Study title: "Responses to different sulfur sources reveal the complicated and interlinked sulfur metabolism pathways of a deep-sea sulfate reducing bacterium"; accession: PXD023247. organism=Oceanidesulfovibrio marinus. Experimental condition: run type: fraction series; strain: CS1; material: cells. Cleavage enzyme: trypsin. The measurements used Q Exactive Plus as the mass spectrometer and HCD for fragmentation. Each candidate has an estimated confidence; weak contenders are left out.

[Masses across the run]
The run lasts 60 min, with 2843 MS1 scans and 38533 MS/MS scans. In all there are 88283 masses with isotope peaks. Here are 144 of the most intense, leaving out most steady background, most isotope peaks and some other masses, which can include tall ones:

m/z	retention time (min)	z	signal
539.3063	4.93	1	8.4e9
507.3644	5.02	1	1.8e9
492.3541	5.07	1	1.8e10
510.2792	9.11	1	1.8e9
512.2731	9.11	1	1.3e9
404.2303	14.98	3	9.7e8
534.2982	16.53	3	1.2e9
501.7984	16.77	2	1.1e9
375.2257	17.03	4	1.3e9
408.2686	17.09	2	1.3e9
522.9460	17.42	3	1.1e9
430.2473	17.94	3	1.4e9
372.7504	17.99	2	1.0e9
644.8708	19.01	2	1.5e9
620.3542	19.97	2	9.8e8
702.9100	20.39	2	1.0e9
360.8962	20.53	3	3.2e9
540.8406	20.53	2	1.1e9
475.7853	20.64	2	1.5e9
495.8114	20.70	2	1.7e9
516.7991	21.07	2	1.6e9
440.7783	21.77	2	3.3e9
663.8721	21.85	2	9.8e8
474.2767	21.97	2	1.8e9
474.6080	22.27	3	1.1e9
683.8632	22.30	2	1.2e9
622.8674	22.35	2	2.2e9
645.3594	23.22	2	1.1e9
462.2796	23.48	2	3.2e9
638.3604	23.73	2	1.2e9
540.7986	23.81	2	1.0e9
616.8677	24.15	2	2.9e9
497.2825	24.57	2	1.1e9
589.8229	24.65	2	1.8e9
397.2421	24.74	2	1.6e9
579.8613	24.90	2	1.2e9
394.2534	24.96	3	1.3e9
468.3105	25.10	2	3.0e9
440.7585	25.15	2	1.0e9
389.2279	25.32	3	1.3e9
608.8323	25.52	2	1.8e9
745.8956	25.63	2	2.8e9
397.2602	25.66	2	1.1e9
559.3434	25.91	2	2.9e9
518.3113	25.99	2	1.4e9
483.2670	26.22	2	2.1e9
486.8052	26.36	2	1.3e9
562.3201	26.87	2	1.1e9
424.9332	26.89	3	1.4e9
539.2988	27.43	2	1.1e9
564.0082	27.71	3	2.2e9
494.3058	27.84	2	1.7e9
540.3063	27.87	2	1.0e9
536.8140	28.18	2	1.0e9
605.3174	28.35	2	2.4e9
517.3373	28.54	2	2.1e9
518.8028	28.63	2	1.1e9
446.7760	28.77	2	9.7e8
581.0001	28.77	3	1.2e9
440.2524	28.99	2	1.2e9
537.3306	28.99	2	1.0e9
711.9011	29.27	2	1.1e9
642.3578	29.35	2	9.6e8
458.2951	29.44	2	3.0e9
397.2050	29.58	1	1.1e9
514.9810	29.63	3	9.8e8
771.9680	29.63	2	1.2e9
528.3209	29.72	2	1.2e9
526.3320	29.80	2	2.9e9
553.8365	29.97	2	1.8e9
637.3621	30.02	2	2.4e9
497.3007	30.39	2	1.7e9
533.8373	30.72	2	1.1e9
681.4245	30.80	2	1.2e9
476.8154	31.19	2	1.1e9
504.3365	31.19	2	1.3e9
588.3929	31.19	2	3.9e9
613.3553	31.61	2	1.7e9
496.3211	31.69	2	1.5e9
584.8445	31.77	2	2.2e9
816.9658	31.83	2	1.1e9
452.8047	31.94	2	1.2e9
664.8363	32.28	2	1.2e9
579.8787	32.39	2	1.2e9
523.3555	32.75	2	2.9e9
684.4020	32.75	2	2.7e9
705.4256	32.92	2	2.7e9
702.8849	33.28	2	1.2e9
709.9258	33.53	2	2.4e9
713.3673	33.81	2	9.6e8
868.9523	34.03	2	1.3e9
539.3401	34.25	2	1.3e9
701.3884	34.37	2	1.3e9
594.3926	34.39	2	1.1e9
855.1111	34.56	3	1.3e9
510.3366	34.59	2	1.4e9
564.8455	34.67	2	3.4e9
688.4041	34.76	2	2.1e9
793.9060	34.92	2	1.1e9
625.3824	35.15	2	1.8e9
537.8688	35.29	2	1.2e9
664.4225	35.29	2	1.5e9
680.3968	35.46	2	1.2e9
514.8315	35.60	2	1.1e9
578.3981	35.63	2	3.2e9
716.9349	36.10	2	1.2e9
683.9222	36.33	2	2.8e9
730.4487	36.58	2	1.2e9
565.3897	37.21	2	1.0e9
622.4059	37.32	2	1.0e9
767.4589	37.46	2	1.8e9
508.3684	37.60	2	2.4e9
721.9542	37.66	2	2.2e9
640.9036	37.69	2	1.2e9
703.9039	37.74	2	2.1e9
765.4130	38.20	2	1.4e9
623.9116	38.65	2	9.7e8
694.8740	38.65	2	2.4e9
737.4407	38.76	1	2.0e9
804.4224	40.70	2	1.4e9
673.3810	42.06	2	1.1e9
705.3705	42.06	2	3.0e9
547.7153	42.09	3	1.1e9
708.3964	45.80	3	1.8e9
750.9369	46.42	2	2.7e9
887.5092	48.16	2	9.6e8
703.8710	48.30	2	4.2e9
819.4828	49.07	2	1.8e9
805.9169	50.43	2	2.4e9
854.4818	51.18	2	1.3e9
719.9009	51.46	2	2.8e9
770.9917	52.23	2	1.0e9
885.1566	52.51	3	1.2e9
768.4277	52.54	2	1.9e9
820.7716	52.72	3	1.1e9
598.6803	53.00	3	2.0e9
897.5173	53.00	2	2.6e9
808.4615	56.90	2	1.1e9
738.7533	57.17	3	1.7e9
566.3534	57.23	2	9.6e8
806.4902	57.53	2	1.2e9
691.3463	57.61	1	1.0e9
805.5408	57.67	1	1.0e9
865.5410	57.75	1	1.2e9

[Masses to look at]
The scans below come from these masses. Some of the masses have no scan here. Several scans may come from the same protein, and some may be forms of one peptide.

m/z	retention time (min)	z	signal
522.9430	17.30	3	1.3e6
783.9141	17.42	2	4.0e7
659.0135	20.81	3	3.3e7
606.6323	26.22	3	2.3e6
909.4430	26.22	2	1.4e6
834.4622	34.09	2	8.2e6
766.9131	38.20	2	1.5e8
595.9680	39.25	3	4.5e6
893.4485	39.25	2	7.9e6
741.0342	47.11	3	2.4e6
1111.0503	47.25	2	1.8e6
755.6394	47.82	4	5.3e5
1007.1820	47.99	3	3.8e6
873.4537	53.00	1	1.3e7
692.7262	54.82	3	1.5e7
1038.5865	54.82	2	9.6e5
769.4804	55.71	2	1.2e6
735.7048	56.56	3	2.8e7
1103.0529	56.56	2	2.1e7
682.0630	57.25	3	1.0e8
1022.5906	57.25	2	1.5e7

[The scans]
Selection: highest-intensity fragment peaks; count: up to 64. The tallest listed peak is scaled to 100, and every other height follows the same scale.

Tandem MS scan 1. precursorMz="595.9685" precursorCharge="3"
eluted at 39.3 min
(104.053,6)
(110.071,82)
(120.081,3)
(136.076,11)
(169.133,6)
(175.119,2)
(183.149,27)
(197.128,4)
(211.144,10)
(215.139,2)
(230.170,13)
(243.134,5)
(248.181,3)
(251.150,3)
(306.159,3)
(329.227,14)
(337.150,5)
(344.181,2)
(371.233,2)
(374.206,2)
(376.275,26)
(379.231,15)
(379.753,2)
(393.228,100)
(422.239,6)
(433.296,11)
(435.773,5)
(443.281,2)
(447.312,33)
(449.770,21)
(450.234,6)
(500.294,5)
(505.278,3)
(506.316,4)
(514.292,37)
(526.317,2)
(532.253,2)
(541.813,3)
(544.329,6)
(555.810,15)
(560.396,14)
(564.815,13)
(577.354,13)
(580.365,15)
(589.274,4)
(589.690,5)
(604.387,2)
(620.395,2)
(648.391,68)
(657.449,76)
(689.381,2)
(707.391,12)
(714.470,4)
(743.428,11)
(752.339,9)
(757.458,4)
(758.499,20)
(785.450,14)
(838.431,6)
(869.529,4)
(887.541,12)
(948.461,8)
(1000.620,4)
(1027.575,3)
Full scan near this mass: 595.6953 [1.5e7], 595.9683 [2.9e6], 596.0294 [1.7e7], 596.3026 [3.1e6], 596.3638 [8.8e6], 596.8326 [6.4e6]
Candidate: [TMT6plex]-NVTYMPVYGPEMR, highly likely, 90%
Source protein: 2-oxoacid:ferredoxin oxidoreductase subunit gamma (DQK91_04195, A0A6P1ZJW5)
Identified fragments: y(1) 175.12, y(2) 306.16, y(4) 532.25, y(5) 589.27, y(6) 752.34, y(8) 948.46, b(2) 443.28, b(3) 544.33, b(4) 707.39, b(5) 838.43, b(3)-18 526.32, b(4)-18 689.38, Imm-M 104.05, Imm-Y 136.08, tag ion 230.17
Probably mixed in: [TMT6plex]-YLAAHLETPLAK[TMT6plex], 3+, precursor 595.69. Ions: y(1) 376.28, y(2) 447.31, b(2) 506.32, y(3) 560.40, b(3) 577.35, b(4) 648.39, y(4) 657.45, y(5) 758.50, b(5) 785.45, y(6) 887.54, y(7) 1000.62, b(7) 1027.58

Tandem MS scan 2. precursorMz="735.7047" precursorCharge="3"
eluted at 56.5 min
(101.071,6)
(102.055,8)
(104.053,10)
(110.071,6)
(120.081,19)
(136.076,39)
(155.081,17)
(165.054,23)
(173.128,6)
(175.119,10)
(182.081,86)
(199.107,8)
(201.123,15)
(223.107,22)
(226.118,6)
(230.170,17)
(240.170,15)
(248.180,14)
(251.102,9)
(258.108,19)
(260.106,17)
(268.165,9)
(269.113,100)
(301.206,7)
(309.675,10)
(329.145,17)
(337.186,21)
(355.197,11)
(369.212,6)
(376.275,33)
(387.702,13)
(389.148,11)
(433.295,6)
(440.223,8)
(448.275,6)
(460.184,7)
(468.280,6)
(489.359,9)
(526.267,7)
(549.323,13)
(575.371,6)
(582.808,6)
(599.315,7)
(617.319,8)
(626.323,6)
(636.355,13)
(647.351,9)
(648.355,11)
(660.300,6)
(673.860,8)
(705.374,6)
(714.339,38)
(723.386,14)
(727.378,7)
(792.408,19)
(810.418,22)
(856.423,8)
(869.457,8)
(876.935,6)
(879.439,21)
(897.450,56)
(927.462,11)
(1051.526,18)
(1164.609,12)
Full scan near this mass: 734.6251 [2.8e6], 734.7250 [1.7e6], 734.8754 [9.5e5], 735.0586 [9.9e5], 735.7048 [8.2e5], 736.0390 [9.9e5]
Candidate: [TMT6plex]-AFTSSSSPGISLMQEAISY, almost certain, 99%
Source protein: 3-methyl-2-oxobutanoate dehydrogenase subunit VorB (vorB, A0A6P1ZL90)
Identified fragments: y(1) 182.08, y(2) 269.11, b(1) 301.21, b(2) 448.28, b(3) 549.32, b(4) 636.36, b(5) 723.39, b(6) 810.42, b(7) 897.45, b(9) 1051.53, b(10) 1164.61, y(2)-18 251.10, b(5)-18 705.37, b(6)-18 792.41, b(7)-18 879.44, a(7) 869.46, PG internal 155.08, IS-28 internal 173.13, IS internal 201.12, QE internal 258.11, MQ internal 260.11, PGI internal 268.17, QEA internal 329.15, SPGI internal 355.20, MQE internal 389.15, MQEA internal 460.18, PGISL internal 468.28, Imm-Q 101.07, Imm-E 102.06, Imm-M 104.05, Imm-F 120.08, Imm-Y 136.08, tag ion 230.17

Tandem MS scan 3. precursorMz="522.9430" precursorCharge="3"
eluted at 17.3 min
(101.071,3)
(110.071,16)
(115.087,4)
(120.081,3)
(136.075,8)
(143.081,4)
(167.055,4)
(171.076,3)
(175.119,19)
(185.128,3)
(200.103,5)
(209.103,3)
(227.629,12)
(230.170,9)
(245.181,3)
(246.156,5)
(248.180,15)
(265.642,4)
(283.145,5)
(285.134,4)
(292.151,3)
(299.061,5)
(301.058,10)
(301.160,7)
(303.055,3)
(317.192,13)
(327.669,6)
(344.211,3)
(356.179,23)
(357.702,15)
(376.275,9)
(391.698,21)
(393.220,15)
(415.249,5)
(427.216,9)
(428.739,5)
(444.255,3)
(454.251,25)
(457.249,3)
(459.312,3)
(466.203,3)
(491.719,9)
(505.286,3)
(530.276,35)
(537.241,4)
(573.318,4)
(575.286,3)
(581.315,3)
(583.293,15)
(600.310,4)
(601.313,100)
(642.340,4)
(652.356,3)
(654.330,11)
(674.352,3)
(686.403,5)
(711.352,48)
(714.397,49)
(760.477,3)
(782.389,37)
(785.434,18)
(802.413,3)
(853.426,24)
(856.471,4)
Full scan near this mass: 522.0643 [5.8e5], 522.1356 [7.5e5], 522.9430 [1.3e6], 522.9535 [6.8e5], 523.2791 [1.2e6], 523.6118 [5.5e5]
Candidate: [TMT6plex]-NADALAAGAEHAAR, almost certain, 99%
Source protein: 2-oxoacid:ferredoxin oxidoreductase subunit gamma (DQK91_04195, A0A6P1ZJW5)
Identified fragments: y(1) 175.12, y(2) 246.16, y(3) 317.19, y(4) 454.25, y(4)^2 227.63, y(5) 583.29, y(5)^2 292.15, y(6) 654.33, y(6)^2 327.67, y(7) 711.35, y(7)^2 356.18, y(8) 782.39, y(8)^2 391.70, y(9) 853.43, y(9)^2 427.22, b(1) 344.21, b(2) 415.25, b(3) 530.28, b(4) 601.31, b(5) 714.40, b(6) 785.43, b(7) 856.47, y(5)-18^2 283.15, a(4) 573.32, a(5) 686.40, AA-28 internal 115.09, AA internal 143.08, AL internal 185.13, AAG internal 200.10, HA internal 209.10, Imm-H 110.07, tag ion 230.17

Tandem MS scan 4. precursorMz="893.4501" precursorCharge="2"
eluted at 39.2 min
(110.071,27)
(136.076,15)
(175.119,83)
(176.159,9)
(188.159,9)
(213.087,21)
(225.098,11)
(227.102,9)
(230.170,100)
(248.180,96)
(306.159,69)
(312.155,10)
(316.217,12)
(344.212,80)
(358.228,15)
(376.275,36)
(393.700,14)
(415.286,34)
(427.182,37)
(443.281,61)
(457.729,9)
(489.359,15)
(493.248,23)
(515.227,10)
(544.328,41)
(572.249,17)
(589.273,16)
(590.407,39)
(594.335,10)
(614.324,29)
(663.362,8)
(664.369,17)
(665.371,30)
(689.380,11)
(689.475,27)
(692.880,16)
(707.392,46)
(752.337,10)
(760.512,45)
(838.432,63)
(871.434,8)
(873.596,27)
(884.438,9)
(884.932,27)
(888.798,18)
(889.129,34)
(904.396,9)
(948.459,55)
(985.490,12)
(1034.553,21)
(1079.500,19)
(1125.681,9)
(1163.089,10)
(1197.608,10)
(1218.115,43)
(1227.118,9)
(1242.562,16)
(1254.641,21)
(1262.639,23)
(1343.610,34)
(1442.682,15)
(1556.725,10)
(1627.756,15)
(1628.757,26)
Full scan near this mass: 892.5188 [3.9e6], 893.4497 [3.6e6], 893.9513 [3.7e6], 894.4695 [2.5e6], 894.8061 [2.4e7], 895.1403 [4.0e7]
The same neutral mass as scan 1, at another charge and at about the same time. Shared peaks include scan 1's b(3), b(4), b(5), y(1), y(2), y(5), y(6) and y(8).
Candidate: [TMT6plex]-NVTYMPVYGPEMR, almost certain, 99%
Source protein: 2-oxoacid:ferredoxin oxidoreductase subunit gamma (DQK91_04195, A0A6P1ZJW5)
Identified fragments: y(1) 175.12, y(2) 306.16, y(5) 589.27, y(6) 752.34, y(8) 948.46, y(9) 1079.50, y(10) 1242.56, y(11) 1343.61, y(12) 1442.68, b(1) 344.21, b(2) 443.28, b(3) 544.33, b(4) 707.39, b(5) 838.43, b(7) 1034.55, b(8) 1197.61, b(9) 1254.64, y(4)-17 515.23, y(5)-17 572.25, b(4)-18 689.38, a(1) 316.22, a(2) 415.29, parent-18^2 884.44, parent-17^2 884.93, PE internal 227.10, Imm-Y 136.08, tag ion 230.17

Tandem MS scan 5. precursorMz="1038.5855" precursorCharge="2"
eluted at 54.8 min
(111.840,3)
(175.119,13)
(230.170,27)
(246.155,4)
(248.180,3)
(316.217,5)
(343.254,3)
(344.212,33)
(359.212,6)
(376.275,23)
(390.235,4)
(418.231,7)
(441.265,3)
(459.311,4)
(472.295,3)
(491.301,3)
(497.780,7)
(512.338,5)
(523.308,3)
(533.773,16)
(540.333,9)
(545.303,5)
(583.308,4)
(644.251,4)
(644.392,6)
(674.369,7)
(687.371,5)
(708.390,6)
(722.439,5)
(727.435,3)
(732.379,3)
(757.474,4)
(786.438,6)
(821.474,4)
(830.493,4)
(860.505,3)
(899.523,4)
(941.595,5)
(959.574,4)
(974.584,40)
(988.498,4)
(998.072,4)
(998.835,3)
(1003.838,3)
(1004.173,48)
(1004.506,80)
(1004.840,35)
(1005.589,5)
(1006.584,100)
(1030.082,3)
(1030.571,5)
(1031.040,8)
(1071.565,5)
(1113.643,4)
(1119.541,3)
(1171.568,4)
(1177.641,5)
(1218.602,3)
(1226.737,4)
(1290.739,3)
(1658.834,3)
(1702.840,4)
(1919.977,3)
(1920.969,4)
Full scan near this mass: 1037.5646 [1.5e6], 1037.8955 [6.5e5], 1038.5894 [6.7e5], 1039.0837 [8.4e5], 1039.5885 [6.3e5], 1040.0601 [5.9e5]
Candidate: [TMT6plex]-NPVM[Oxidation]VLGDAILGQM[Oxidation]K[TMT6plex], almost certain, 99%
Source protein: 3-methyl-2-oxobutanoate dehydrogenase subunit VorB (vorB, A0A6P1ZL90)
Identified fragments: y(1) 376.28, y(2) 523.31, y(4) 708.39, y(5) 821.47, y(7) 1005.59, y(9) 1177.64, y(10) 1290.74, b(1) 344.21, b(2) 441.27, b(3) 540.33, b(4) 687.37, b(5) 786.44, b(6) 899.52, b(8) 1071.57, y(2)-64 459.31, y(4)-64 644.39, y(5)-64 757.47, y(7)-64 941.60, y(9)-64 1113.64, b(5)-64 722.44, a(1) 316.22, a(3) 512.34, parent-64^2 1006.58, tag ion 230.17
Probably mixed in: [TMT6plex]-LEEMQQMVANAIDK[TMT6plex], 2+, precursor 1039.56. Ions: b(2) 472.30, y(2) 491.30, b(4) 732.38, y(6) 860.51, y(7) 959.57, b(6) 988.50, b(7) 1119.54, b(8) 1218.60, b(13) 1702.84

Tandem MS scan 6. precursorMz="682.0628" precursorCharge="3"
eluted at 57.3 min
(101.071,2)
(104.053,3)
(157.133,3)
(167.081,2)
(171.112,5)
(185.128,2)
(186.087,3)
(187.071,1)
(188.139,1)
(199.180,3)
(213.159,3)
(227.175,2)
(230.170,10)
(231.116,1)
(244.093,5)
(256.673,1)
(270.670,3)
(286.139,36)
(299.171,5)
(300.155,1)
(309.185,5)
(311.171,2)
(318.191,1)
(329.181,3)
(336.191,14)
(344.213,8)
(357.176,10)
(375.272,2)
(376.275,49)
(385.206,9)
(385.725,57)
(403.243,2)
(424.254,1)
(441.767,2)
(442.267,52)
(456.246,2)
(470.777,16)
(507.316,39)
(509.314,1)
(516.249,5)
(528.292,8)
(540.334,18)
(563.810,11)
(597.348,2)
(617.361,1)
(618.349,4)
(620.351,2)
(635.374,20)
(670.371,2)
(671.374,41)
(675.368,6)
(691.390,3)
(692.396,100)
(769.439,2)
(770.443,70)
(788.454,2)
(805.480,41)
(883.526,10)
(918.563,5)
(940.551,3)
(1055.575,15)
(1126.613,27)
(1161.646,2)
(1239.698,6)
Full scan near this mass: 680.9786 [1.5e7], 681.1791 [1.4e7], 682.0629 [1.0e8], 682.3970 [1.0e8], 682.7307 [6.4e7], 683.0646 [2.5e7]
Compared with scan 5, this peptide measures about 31.99 Da lighter. The peaks in common include that scan's b(1), b(3) and y(1).
Candidate: [TMT6plex]-NPVMVLGDAILGQMK[TMT6plex], almost certain, 99%
Source protein: 3-methyl-2-oxobutanoate dehydrogenase subunit VorB (vorB, A0A6P1ZL90)
Identified fragments: y(1) 376.28, y(2) 507.32, y(3) 635.37, y(3)^2 318.19, y(4) 692.40, y(5) 805.48, y(5)^2 403.24, y(6) 918.56, y(9) 1161.65, b(1) 344.21, b(3) 540.33, b(4) 671.37, b(5) 770.44, b(6) 883.53, b(7) 940.55, b(8) 1055.58, b(9) 1126.61, b(10) 1239.70, y(3)-18 617.36, y(3)-17 618.35, y(4)-17 675.37, y(5)-17 788.45, AI-28 internal 157.13, LG internal 171.11, AI internal 185.13, GQ internal 186.09, DA internal 187.07, IL-28 internal 199.18, VL internal 213.16, IL internal 227.18, VM internal 231.12, GDA internal 244.09, LGD internal 286.14, LGQ internal 299.17, DAI internal 300.16, LGDA internal 357.18, VLGD internal 385.21, Imm-Q 101.07, Imm-M 104.05, tag ion 230.17

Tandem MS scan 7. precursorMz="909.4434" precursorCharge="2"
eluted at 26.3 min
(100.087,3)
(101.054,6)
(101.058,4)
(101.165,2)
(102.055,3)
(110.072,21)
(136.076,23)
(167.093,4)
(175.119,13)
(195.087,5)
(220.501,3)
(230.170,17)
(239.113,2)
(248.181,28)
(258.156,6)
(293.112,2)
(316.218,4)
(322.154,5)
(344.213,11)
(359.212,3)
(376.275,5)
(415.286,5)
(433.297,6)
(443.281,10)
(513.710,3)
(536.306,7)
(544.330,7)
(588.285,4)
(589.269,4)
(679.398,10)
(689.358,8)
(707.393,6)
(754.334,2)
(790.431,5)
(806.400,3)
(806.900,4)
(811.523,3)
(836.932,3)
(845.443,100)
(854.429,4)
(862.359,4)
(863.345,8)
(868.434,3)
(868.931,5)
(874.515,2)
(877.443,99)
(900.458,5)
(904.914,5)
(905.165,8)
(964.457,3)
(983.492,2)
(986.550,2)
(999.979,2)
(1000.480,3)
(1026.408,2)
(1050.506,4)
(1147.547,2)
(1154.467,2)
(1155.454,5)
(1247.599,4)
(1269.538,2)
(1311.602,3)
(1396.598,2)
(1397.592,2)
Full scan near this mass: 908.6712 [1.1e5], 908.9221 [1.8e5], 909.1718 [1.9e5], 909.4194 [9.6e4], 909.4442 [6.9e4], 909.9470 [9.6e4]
Against scan 4, this peptide measures about 31.99 Da heavier. Shared peaks include scan 4's b(1), b(2), b(3), b(4) and y(1).
Candidate: [TMT6plex]-NVTYM[Oxidation]PVYGPEM[Oxidation]R, almost certain, 99%
Source protein: 2-oxoacid:ferredoxin oxidoreductase subunit gamma (DQK91_04195, A0A6P1ZJW5)
Identified fragments: y(1) 175.12, y(2) 322.15, y(8) 964.46, b(1) 344.21, b(2) 443.28, b(3) 544.33, b(4) 707.39, b(5) 854.43, y(2)-64 258.16, y(8)-64 900.46, y(11)-64 1311.60, b(5)-64 790.43, b(7)-64 986.55, a(1) 316.22, a(2) 415.29, a(4) 679.40, parent-64^2 877.44, Imm-E 102.06, Imm-Y 136.08, tag ion 230.17

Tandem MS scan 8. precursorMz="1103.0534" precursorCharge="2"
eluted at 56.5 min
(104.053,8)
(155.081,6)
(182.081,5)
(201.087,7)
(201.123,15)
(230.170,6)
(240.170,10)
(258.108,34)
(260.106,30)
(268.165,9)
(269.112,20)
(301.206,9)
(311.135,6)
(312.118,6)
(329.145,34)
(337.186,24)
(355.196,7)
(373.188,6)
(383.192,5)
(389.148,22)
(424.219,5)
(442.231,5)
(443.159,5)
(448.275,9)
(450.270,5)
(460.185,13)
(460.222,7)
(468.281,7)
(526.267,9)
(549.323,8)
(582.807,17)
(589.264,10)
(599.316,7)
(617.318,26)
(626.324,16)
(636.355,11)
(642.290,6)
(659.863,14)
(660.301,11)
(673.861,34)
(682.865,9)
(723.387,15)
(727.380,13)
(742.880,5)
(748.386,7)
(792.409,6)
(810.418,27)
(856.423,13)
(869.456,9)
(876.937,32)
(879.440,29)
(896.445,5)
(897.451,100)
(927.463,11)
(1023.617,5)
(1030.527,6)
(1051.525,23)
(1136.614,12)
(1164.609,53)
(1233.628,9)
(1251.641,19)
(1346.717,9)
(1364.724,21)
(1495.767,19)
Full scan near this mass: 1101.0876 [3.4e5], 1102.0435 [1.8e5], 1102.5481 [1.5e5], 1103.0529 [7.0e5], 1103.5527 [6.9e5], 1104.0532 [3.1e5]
Same neutral mass as scan 2, at another charge and at about the same time. Shared peaks include that scan's b(4), b(5), b(6), b(7), b(9), b(10), y(1) and y(2).
Candidate: [TMT6plex]-AFTSSSSPGISLMQEAISY, almost certain, 99%
Source protein: 3-methyl-2-oxobutanoate dehydrogenase subunit VorB (vorB, A0A6P1ZL90)
Identified fragments: y(1) 182.08, y(2) 269.11, b(1) 301.21, b(2) 448.28, b(3) 549.32, b(4) 636.36, b(5) 723.39, b(6) 810.42, b(7) 897.45, b(9) 1051.53, b(10) 1164.61, b(11) 1251.64, b(12) 1364.72, b(13) 1495.77, b(6)-18 792.41, b(7)-18 879.44, b(11)-18 1233.63, b(12)-18 1346.72, a(7) 869.46, a(10) 1136.61, PG internal 155.08, EA internal 201.09, IS internal 201.12, QE internal 258.11, MQ internal 260.11, PGI internal 268.17, QEA-18 internal 311.14, QEA internal 329.15, SPGI internal 355.20, LMQ internal 373.19, MQE internal 389.15, QEAI internal 442.23, MQEA internal 460.19, SLMQ internal 460.22, PGISL internal 468.28, Imm-M 104.05, tag ion 230.17

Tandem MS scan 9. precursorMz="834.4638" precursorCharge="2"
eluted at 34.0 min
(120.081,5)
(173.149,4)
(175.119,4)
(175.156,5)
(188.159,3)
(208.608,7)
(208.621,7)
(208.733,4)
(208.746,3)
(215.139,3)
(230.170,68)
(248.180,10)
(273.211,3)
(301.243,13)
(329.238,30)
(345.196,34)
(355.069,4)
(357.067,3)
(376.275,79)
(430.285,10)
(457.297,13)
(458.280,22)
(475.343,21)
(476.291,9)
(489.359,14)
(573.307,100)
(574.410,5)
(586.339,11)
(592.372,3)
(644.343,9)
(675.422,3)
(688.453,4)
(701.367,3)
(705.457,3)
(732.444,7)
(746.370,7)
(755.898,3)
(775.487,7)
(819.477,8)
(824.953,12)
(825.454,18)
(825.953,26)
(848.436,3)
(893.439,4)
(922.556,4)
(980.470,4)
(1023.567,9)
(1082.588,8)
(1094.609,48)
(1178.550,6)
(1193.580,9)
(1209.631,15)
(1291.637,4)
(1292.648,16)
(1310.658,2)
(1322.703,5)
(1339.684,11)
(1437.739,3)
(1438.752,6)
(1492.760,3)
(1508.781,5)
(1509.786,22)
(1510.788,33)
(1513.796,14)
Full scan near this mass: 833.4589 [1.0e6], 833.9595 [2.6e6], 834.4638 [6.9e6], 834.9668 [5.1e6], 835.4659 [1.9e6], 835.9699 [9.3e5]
Candidate: [TMT6plex]-VQEC[Carbamidomethyl]FSNVVK[TMT6plex], almost certain, 99%
Source protein: Sigma-54-dependent Fis family transcriptional regulator (E8L03_02960, A0ABX6NBH8)
Identified fragments: y(1) 376.28, y(2) 475.34, y(3) 574.41, y(4) 688.45, y(5) 775.49, y(6) 922.56, y(7) 1082.59, y(9) 1339.68, b(1) 329.24, b(2) 457.30, b(3) 586.34, b(4) 746.37, b(5) 893.44, b(6) 980.47, b(8) 1193.58, b(9) 1292.65, a(1) 301.24, parent-18^2 825.45, parent-17^2 825.95, Imm-F 120.08, tag ion 230.17

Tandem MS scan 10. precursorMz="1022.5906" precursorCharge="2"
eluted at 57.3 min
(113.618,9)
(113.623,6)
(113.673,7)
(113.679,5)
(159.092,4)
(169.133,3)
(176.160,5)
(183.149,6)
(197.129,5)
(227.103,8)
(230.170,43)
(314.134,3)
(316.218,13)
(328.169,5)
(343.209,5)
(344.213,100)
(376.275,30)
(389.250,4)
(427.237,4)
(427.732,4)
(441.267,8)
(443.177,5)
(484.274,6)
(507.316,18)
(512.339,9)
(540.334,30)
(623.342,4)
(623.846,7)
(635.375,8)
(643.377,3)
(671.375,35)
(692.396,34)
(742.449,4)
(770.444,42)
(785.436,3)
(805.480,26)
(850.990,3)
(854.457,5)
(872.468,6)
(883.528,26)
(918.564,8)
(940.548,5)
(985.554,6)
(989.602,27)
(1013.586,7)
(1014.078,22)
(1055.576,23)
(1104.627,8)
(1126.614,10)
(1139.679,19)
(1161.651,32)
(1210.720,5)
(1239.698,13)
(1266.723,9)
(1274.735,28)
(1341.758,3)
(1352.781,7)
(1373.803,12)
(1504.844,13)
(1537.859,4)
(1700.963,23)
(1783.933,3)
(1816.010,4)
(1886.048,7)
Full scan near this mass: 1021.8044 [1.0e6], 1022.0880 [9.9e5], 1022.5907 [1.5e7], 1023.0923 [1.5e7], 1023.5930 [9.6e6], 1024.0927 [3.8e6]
Same neutral mass as scan 6, in a different charge state and at about the same time. Shared peaks include that scan's b(10), y(1), y(2), y(3), y(4), y(5), y(6) and y(9).
Candidate: [TMT6plex]-NPVMVLGDAILGQMK[TMT6plex], almost certain, 99%
Source protein: 3-methyl-2-oxobutanoate dehydrogenase subunit VorB (vorB, A0A6P1ZL90)
Identified fragments: y(1) 376.28, y(2) 507.32, y(3) 635.38, y(4) 692.40, y(5) 805.48, y(6) 918.56, y(7) 989.60, y(8) 1104.63, y(9) 1161.65, y(10) 1274.74, y(11) 1373.80, y(12) 1504.84, y(14) 1700.96, y(14)^2 850.99, b(1) 344.21, b(2) 441.27, b(3) 540.33, b(4) 671.38, b(5) 770.44, b(6) 883.53, b(7) 940.55, b(8) 1055.58, b(9) 1126.61, b(10) 1239.70, b(11) 1352.78, b(13) 1537.86, a(1) 316.22, a(3) 512.34, a(4) 643.38, a(5) 742.45, parent-18^2 1013.59, parent-17^2 1014.08, PV-28 internal 169.13, PV internal 197.13, PVM internal 328.17, PVMV internal 427.24, tag ion 230.17

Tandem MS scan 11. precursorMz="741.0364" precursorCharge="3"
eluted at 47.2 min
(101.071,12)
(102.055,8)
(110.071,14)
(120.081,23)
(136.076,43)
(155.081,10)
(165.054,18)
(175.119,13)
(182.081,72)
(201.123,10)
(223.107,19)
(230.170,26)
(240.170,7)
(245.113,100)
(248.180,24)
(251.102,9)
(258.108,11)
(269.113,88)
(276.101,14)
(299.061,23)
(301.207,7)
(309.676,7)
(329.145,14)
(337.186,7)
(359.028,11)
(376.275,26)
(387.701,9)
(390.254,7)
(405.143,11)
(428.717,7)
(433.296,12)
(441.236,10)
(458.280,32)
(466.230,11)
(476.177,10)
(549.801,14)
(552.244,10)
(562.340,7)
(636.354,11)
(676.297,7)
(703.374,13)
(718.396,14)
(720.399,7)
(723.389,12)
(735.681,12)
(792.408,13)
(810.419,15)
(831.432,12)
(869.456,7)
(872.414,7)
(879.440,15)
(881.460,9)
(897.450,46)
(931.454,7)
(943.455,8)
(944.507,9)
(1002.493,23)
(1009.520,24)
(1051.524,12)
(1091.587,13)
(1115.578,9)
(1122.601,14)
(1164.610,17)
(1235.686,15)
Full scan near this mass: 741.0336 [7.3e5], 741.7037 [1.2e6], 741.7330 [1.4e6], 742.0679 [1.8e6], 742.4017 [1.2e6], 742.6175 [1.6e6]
Compared with scan 2, this peptide measures about 16.00 Da heavier. Shared peaks include scan 2's b(4), b(5), b(6), b(7), b(9), b(10), y(1) and y(2).
Candidate: [TMT6plex]-AFTSSSSPGISLM[Oxidation]QEAISY, almost certain, 99%
Source protein: 3-methyl-2-oxobutanoate dehydrogenase subunit VorB (vorB, A0A6P1ZL90)
Identified fragments: y(1) 182.08, y(2) 269.11, b(1) 301.21, b(4) 636.35, b(5) 723.39, b(6) 810.42, b(7) 897.45, b(9) 1051.52, b(10) 1164.61, y(2)-18 251.10, b(6)-18 792.41, b(7)-18 879.44, a(7) 869.46, QEA internal 329.15, M[Oxidation]QE internal 405.14, M[Oxidation]QEA internal 476.18, Imm-Q 101.07, Imm-E 102.06, Imm-F 120.08, Imm-Y 136.08, tag ion 230.17

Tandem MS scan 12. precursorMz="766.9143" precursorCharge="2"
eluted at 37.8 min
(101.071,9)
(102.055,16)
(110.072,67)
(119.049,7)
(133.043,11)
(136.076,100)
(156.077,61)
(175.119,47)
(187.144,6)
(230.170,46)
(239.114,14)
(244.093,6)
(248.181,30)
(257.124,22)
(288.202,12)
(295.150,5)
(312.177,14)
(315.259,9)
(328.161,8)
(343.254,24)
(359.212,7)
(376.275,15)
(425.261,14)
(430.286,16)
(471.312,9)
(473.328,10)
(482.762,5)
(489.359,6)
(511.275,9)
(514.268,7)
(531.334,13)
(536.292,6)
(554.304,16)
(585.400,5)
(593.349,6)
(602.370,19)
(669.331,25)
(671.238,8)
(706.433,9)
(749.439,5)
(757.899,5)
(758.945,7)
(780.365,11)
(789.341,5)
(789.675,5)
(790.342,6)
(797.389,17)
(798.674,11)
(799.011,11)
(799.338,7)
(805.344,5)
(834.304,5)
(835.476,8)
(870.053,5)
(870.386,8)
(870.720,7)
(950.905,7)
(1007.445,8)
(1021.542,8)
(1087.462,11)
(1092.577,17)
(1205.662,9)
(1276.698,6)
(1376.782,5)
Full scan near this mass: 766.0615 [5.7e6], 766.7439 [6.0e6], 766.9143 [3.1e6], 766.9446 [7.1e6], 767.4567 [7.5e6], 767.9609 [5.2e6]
Candidate: [TMT6plex]-SLYLEEGALATH, almost certain, 98%
Source protein: 3-methyl-2-oxobutanoate dehydrogenase subunit VorB (vorB, A0A6P1ZL90)
Identified fragments: y(1) 156.08, y(2) 257.12, y(3) 328.16, b(2) 430.29, b(3) 593.35, b(4) 706.43, b(5) 835.48, b(7) 1021.54, b(8) 1092.58, b(9) 1205.66, b(10) 1276.70, y(2)-18 239.11, parent-18^2 757.90, Imm-E 102.06, Imm-H 110.07, Imm-Y 136.08, tag ion 230.17

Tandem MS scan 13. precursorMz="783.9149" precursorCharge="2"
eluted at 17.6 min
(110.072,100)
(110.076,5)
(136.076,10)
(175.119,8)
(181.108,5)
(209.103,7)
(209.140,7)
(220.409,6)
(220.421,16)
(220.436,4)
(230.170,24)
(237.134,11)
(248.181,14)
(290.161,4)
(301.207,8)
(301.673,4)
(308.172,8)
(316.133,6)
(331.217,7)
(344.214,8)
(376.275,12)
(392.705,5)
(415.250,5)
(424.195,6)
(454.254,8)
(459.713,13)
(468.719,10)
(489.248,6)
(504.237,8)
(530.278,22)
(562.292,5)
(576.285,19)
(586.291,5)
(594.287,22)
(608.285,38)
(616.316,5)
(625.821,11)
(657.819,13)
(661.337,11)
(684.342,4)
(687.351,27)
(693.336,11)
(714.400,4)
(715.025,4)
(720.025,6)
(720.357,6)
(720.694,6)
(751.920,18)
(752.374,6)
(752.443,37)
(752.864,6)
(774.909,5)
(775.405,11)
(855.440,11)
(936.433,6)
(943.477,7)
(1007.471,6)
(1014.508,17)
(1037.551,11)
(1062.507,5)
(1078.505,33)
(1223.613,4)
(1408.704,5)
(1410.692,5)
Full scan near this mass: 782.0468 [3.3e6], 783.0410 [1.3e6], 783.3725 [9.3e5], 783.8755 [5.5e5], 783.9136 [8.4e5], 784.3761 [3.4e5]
Same neutral mass as scan 3, in a different charge state and at about the same time. Recurring here: scan 3's b(1), b(2), b(3), b(5), y(1) and y(4).
Candidate: [TMT6plex]-NADALAAGAEHAAR, almost certain, 99%
Source protein: 2-oxoacid:ferredoxin oxidoreductase subunit gamma (DQK91_04195, A0A6P1ZJW5)
Identified fragments: y(1) 175.12, y(4) 454.25, y(11) 1037.55, y(13) 1223.61, b(1) 344.21, b(2) 415.25, b(3) 530.28, b(5) 714.40, b(11)^2 625.82, b(12)^2 661.34, parent-18^2 774.91, parent-17^2 775.41, Imm-H 110.07, tag ion 230.17

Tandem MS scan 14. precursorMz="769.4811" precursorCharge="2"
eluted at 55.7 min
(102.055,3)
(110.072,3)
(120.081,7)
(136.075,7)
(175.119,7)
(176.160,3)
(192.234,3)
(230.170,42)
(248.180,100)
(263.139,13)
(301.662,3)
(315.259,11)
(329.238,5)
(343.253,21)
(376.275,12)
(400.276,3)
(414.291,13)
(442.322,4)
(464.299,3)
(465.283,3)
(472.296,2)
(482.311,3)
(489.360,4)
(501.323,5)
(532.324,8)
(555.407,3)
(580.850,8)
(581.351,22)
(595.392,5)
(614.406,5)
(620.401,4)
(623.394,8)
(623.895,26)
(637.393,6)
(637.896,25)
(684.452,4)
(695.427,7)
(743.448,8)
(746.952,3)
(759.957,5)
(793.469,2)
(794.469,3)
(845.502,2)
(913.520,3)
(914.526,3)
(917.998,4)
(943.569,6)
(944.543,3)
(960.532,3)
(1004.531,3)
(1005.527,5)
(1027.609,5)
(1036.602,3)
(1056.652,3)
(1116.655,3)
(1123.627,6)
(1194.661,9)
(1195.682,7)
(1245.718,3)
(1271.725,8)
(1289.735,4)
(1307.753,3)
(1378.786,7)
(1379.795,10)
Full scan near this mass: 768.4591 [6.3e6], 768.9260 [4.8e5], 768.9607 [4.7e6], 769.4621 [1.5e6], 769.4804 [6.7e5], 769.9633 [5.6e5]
Candidate: [TMT6plex]-LSGLTIELPPLR, highly likely, 90%
Source protein: Sigma-54-dependent Fis family transcriptional regulator (E8L03_02960, A0ABX6NBH8)
Identified fragments: y(1) 175.12, y(4) 482.31, y(5) 595.39, b(1) 343.25, b(7) 943.57, b(8) 1056.65, y(4)-18 464.30, y(4)-17 465.28, a(1) 315.26, Imm-E 102.06, tag ion 230.17

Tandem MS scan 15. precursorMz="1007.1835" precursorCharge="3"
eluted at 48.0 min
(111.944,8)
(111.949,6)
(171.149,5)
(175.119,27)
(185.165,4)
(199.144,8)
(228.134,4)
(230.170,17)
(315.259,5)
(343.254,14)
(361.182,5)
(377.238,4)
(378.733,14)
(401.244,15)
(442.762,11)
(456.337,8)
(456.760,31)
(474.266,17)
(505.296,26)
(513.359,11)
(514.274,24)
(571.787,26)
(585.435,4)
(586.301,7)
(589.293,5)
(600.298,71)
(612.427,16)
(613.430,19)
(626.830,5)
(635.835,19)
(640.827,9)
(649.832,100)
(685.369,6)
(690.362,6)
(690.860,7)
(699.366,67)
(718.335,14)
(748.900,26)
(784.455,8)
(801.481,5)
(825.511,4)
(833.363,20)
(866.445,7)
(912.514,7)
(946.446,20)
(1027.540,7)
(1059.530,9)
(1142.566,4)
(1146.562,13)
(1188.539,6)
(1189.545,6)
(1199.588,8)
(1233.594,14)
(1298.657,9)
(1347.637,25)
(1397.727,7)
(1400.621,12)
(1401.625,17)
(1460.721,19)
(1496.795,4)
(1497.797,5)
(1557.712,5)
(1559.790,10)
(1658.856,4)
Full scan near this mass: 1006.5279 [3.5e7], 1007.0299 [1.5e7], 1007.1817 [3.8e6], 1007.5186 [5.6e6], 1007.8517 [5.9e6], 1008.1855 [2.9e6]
Candidate: [TMT6plex]-FQPM[Oxidation]VQDNGVVVINSSLIDEDLADR, almost certain, 99%
Source protein: 2-oxoacid:ferredoxin oxidoreductase subunit gamma (DQK91_04195, A0A6P1ZJW5)
Identified fragments: y(1) 175.12, y(3) 361.18, y(4) 474.27, y(5) 589.29, y(6) 718.34, y(7) 833.36, y(8) 946.45, y(9) 1059.53, y(10) 1146.56, y(11) 1233.59, y(12) 1347.64, y(15) 1658.86, b(1) 377.24, b(2) 505.30, b(5)-64 784.46, b(6)-64 912.51, b(7)-64 1027.54, tag ion 230.17

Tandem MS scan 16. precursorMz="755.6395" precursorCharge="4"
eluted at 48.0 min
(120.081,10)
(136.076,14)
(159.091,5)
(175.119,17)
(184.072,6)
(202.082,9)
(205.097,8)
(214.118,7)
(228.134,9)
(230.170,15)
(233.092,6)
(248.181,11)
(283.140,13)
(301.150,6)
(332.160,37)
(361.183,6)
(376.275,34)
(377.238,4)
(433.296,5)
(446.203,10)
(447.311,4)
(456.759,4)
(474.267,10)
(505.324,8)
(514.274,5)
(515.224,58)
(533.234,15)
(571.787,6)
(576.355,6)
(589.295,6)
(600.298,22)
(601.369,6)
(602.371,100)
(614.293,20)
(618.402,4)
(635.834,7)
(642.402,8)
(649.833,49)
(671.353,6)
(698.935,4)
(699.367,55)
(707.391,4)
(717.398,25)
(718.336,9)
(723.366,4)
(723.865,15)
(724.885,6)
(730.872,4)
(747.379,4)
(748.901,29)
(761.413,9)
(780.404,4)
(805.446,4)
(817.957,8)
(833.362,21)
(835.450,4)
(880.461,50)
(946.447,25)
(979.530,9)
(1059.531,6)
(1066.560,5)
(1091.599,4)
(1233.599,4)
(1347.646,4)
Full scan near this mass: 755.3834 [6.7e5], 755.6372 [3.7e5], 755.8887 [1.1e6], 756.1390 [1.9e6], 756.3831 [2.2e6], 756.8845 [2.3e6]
Same neutral mass as scan 15, in a different charge state and at about the same time. Recurring here: scan 15's y(4), y(5), y(6), y(7), y(8), y(9), y(11) and y(12).
Candidate: [TMT6plex]-FQPM[Oxidation]VQDNGVVVINSSLIDEDLADR, highly likely, 90%
Source protein: 2-oxoacid:ferredoxin oxidoreductase subunit gamma (DQK91_04195, A0A6P1ZJW5)
Identified fragments: y(1) 175.12, y(3) 361.18, y(4) 474.27, y(5) 589.30, y(6) 718.34, y(7) 833.36, y(8) 946.45, y(9) 1059.53, y(11) 1233.60, y(12) 1347.65, y(14)^2 780.40, b(1) 377.24, Imm-F 120.08, tag ion 230.17

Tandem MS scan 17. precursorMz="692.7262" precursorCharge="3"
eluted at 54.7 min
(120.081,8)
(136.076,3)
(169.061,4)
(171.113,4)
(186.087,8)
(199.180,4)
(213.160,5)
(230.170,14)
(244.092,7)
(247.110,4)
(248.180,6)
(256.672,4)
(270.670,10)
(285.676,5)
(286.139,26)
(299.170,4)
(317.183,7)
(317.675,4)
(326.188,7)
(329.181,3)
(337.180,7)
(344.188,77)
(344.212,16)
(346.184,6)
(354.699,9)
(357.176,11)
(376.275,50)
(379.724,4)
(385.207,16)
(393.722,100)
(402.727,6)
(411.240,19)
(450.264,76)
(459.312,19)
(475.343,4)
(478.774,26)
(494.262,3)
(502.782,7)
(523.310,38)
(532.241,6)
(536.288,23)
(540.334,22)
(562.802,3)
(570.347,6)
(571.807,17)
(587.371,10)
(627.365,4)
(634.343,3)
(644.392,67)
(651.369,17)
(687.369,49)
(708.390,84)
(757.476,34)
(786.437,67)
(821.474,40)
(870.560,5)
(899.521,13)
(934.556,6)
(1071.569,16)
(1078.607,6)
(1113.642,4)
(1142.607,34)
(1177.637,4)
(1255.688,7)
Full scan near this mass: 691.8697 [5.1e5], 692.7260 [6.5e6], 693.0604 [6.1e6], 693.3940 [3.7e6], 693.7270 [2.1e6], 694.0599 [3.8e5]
The same neutral mass as scan 5, at another charge and at about the same time. The peaks in common include scan 5's b(5), b(6), b(8), y(1), y(2), y(4), y(5) and y(9).
Candidate: [TMT6plex]-NPVM[Oxidation]VLGDAILGQM[Oxidation]K[TMT6plex], almost certain, 99%
Source protein: 3-methyl-2-oxobutanoate dehydrogenase subunit VorB (vorB, A0A6P1ZL90)
Identified fragments: y(1) 376.28, y(2) 523.31, y(3) 651.37, y(3)^2 326.19, y(4) 708.39, y(4)^2 354.70, y(5) 821.47, y(5)^2 411.24, y(6) 934.56, y(9) 1177.64, b(1) 344.21, b(3) 540.33, b(4) 687.37, b(5) 786.44, b(6) 899.52, b(8) 1071.57, b(9) 1142.61, b(10) 1255.69, y(2)-64 459.31, y(3)-64 587.37, y(3)-17 634.34, y(3)-17^2 317.68, y(4)-64 644.39, y(4)-17^2 346.18, y(5)-64 757.48, y(5)-17^2 402.73, y(6)-64 870.56, y(9)-64 1113.64, b(9)-64 1078.61, LG internal 171.11, GQ internal 186.09, VL internal 213.16, GDA internal 244.09, VM[Oxidation] internal 247.11, LGD internal 286.14, LGQ internal 299.17, LGDA internal 357.18, VLGD internal 385.21, tag ion 230.17

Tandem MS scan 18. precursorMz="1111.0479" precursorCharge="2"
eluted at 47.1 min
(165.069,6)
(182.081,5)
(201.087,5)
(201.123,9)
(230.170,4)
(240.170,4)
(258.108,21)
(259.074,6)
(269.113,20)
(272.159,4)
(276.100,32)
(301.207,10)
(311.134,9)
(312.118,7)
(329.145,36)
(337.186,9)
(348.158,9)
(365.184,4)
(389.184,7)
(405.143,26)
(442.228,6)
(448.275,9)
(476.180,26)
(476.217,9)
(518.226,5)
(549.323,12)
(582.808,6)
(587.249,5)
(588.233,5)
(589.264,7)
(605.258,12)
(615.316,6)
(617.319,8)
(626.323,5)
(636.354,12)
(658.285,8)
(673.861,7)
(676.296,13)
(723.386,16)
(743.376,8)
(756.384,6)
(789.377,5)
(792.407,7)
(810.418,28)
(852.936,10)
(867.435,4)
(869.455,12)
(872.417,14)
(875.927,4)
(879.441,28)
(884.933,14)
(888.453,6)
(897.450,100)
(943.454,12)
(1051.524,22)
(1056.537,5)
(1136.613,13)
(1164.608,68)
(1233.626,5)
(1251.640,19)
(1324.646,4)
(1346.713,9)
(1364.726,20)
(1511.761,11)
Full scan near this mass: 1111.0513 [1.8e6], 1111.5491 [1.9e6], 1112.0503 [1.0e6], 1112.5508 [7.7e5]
Same neutral mass as scan 11, in a different charge state and at about the same time. Recurring here: scan 11's b(4), b(5), b(6), b(7), b(9), b(10), y(1) and y(2).
Candidate: [TMT6plex]-AFTSSSSPGISLM[Oxidation]QEAISY, almost certain, 99%
Source protein: 3-methyl-2-oxobutanoate dehydrogenase subunit VorB (vorB, A0A6P1ZL90)
Identified fragments: y(1) 182.08, y(2) 269.11, y(12) 1324.65, b(1) 301.21, b(2) 448.28, b(3) 549.32, b(4) 636.35, b(5) 723.39, b(6) 810.42, b(7) 897.45, b(9) 1051.52, b(10) 1164.61, b(11) 1251.64, b(12) 1364.73, b(13) 1511.76, b(6)-18 792.41, b(7)-18 879.44, b(11)-18 1233.63, b(12)-18 1346.71, a(7) 869.46, a(10) 1136.61, EA internal 201.09, IS internal 201.12, QE internal 258.11, AIS internal 272.16, M[Oxidation]Q internal 276.10, QEA-18 internal 311.13, QEA internal 329.15, SLM[Oxidation] internal 348.16, LM[Oxidation]Q internal 389.18, M[Oxidation]QE internal 405.14, QEAI internal 442.23, M[Oxidation]QEA internal 476.18, SLM[Oxidation]Q internal 476.22, LM[Oxidation]QE internal 518.23, PGISLM[Oxidation] internal 615.32, tag ion 230.17

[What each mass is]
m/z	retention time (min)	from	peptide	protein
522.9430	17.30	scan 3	[TMT6plex]-NADALAAGAEHAAR	2-oxoacid:ferredoxin oxidoreductase subunit gamma (A0A6P1ZJW5)
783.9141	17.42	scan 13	[TMT6plex]-NADALAAGAEHAAR	2-oxoacid:ferredoxin oxidoreductase subunit gamma (A0A6P1ZJW5)
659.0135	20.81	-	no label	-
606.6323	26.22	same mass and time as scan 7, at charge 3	[TMT6plex]-NVTYM[Oxidation]PVYGPEM[Oxidation]R	2-oxoacid:ferredoxin oxidoreductase subunit gamma (A0A6P1ZJW5)
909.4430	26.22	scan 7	[TMT6plex]-NVTYM[Oxidation]PVYGPEM[Oxidation]R	2-oxoacid:ferredoxin oxidoreductase subunit gamma (A0A6P1ZJW5)
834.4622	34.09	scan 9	[TMT6plex]-VQEC[Carbamidomethyl]FSNVVK[TMT6plex]	Sigma-54-dependent Fis family transcriptional regulator (A0ABX6NBH8)
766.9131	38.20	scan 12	[TMT6plex]-SLYLEEGALATH	vorB
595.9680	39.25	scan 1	[TMT6plex]-NVTYMPVYGPEMR	2-oxoacid:ferredoxin oxidoreductase subunit gamma (A0A6P1ZJW5)
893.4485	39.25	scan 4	[TMT6plex]-NVTYMPVYGPEMR	2-oxoacid:ferredoxin oxidoreductase subunit gamma (A0A6P1ZJW5)
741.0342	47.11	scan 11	[TMT6plex]-AFTSSSSPGISLM[Oxidation]QEAISY	vorB
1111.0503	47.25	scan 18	[TMT6plex]-AFTSSSSPGISLM[Oxidation]QEAISY	vorB
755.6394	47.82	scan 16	[TMT6plex]-FQPM[Oxidation]VQDNGVVVINSSLIDEDLADR	2-oxoacid:ferredoxin oxidoreductase subunit gamma (A0A6P1ZJW5)
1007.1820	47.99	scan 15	[TMT6plex]-FQPM[Oxidation]VQDNGVVVINSSLIDEDLADR	2-oxoacid:ferredoxin oxidoreductase subunit gamma (A0A6P1ZJW5)
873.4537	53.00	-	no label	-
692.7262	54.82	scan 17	[TMT6plex]-NPVM[Oxidation]VLGDAILGQM[Oxidation]K[TMT6plex]	vorB
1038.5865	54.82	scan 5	[TMT6plex]-NPVM[Oxidation]VLGDAILGQM[Oxidation]K[TMT6plex]	vorB
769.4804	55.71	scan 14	[TMT6plex]-LSGLTIELPPLR	Sigma-54-dependent Fis family transcriptional regulator (A0ABX6NBH8)
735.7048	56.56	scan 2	[TMT6plex]-AFTSSSSPGISLMQEAISY	vorB
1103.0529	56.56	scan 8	[TMT6plex]-AFTSSSSPGISLMQEAISY	vorB
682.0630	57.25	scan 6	[TMT6plex]-NPVMVLGDAILGQMK[TMT6plex]	vorB
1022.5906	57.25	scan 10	[TMT6plex]-NPVMVLGDAILGQMK[TMT6plex]	vorB

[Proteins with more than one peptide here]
- Scans 1, 3, 4, 7, 13, 15 and 16: 3 peptides of 2-oxoacid:ferredoxin oxidoreductase subunit gamma (DQK91_04195, A0A6P1ZJW5). These scans cover residues 34-46, 83-107 and 169-182 of its 187 residues.
- Scans 2, 5, 6, 8, 10, 11, 12, 17 and 18: 3 peptides of 3-methyl-2-oxobutanoate dehydrogenase subunit VorB (vorB, A0A6P1ZL90). These scans cover residues 79-97, 168-182 and 221-232 of its 362 residues.
- Scans 9 and 14: 2 peptides of Sigma-54-dependent Fis family transcriptional regulator (E8L03_02960, A0ABX6NBH8). These scans cover residues 144-153 and 298-309 of its 475 residues.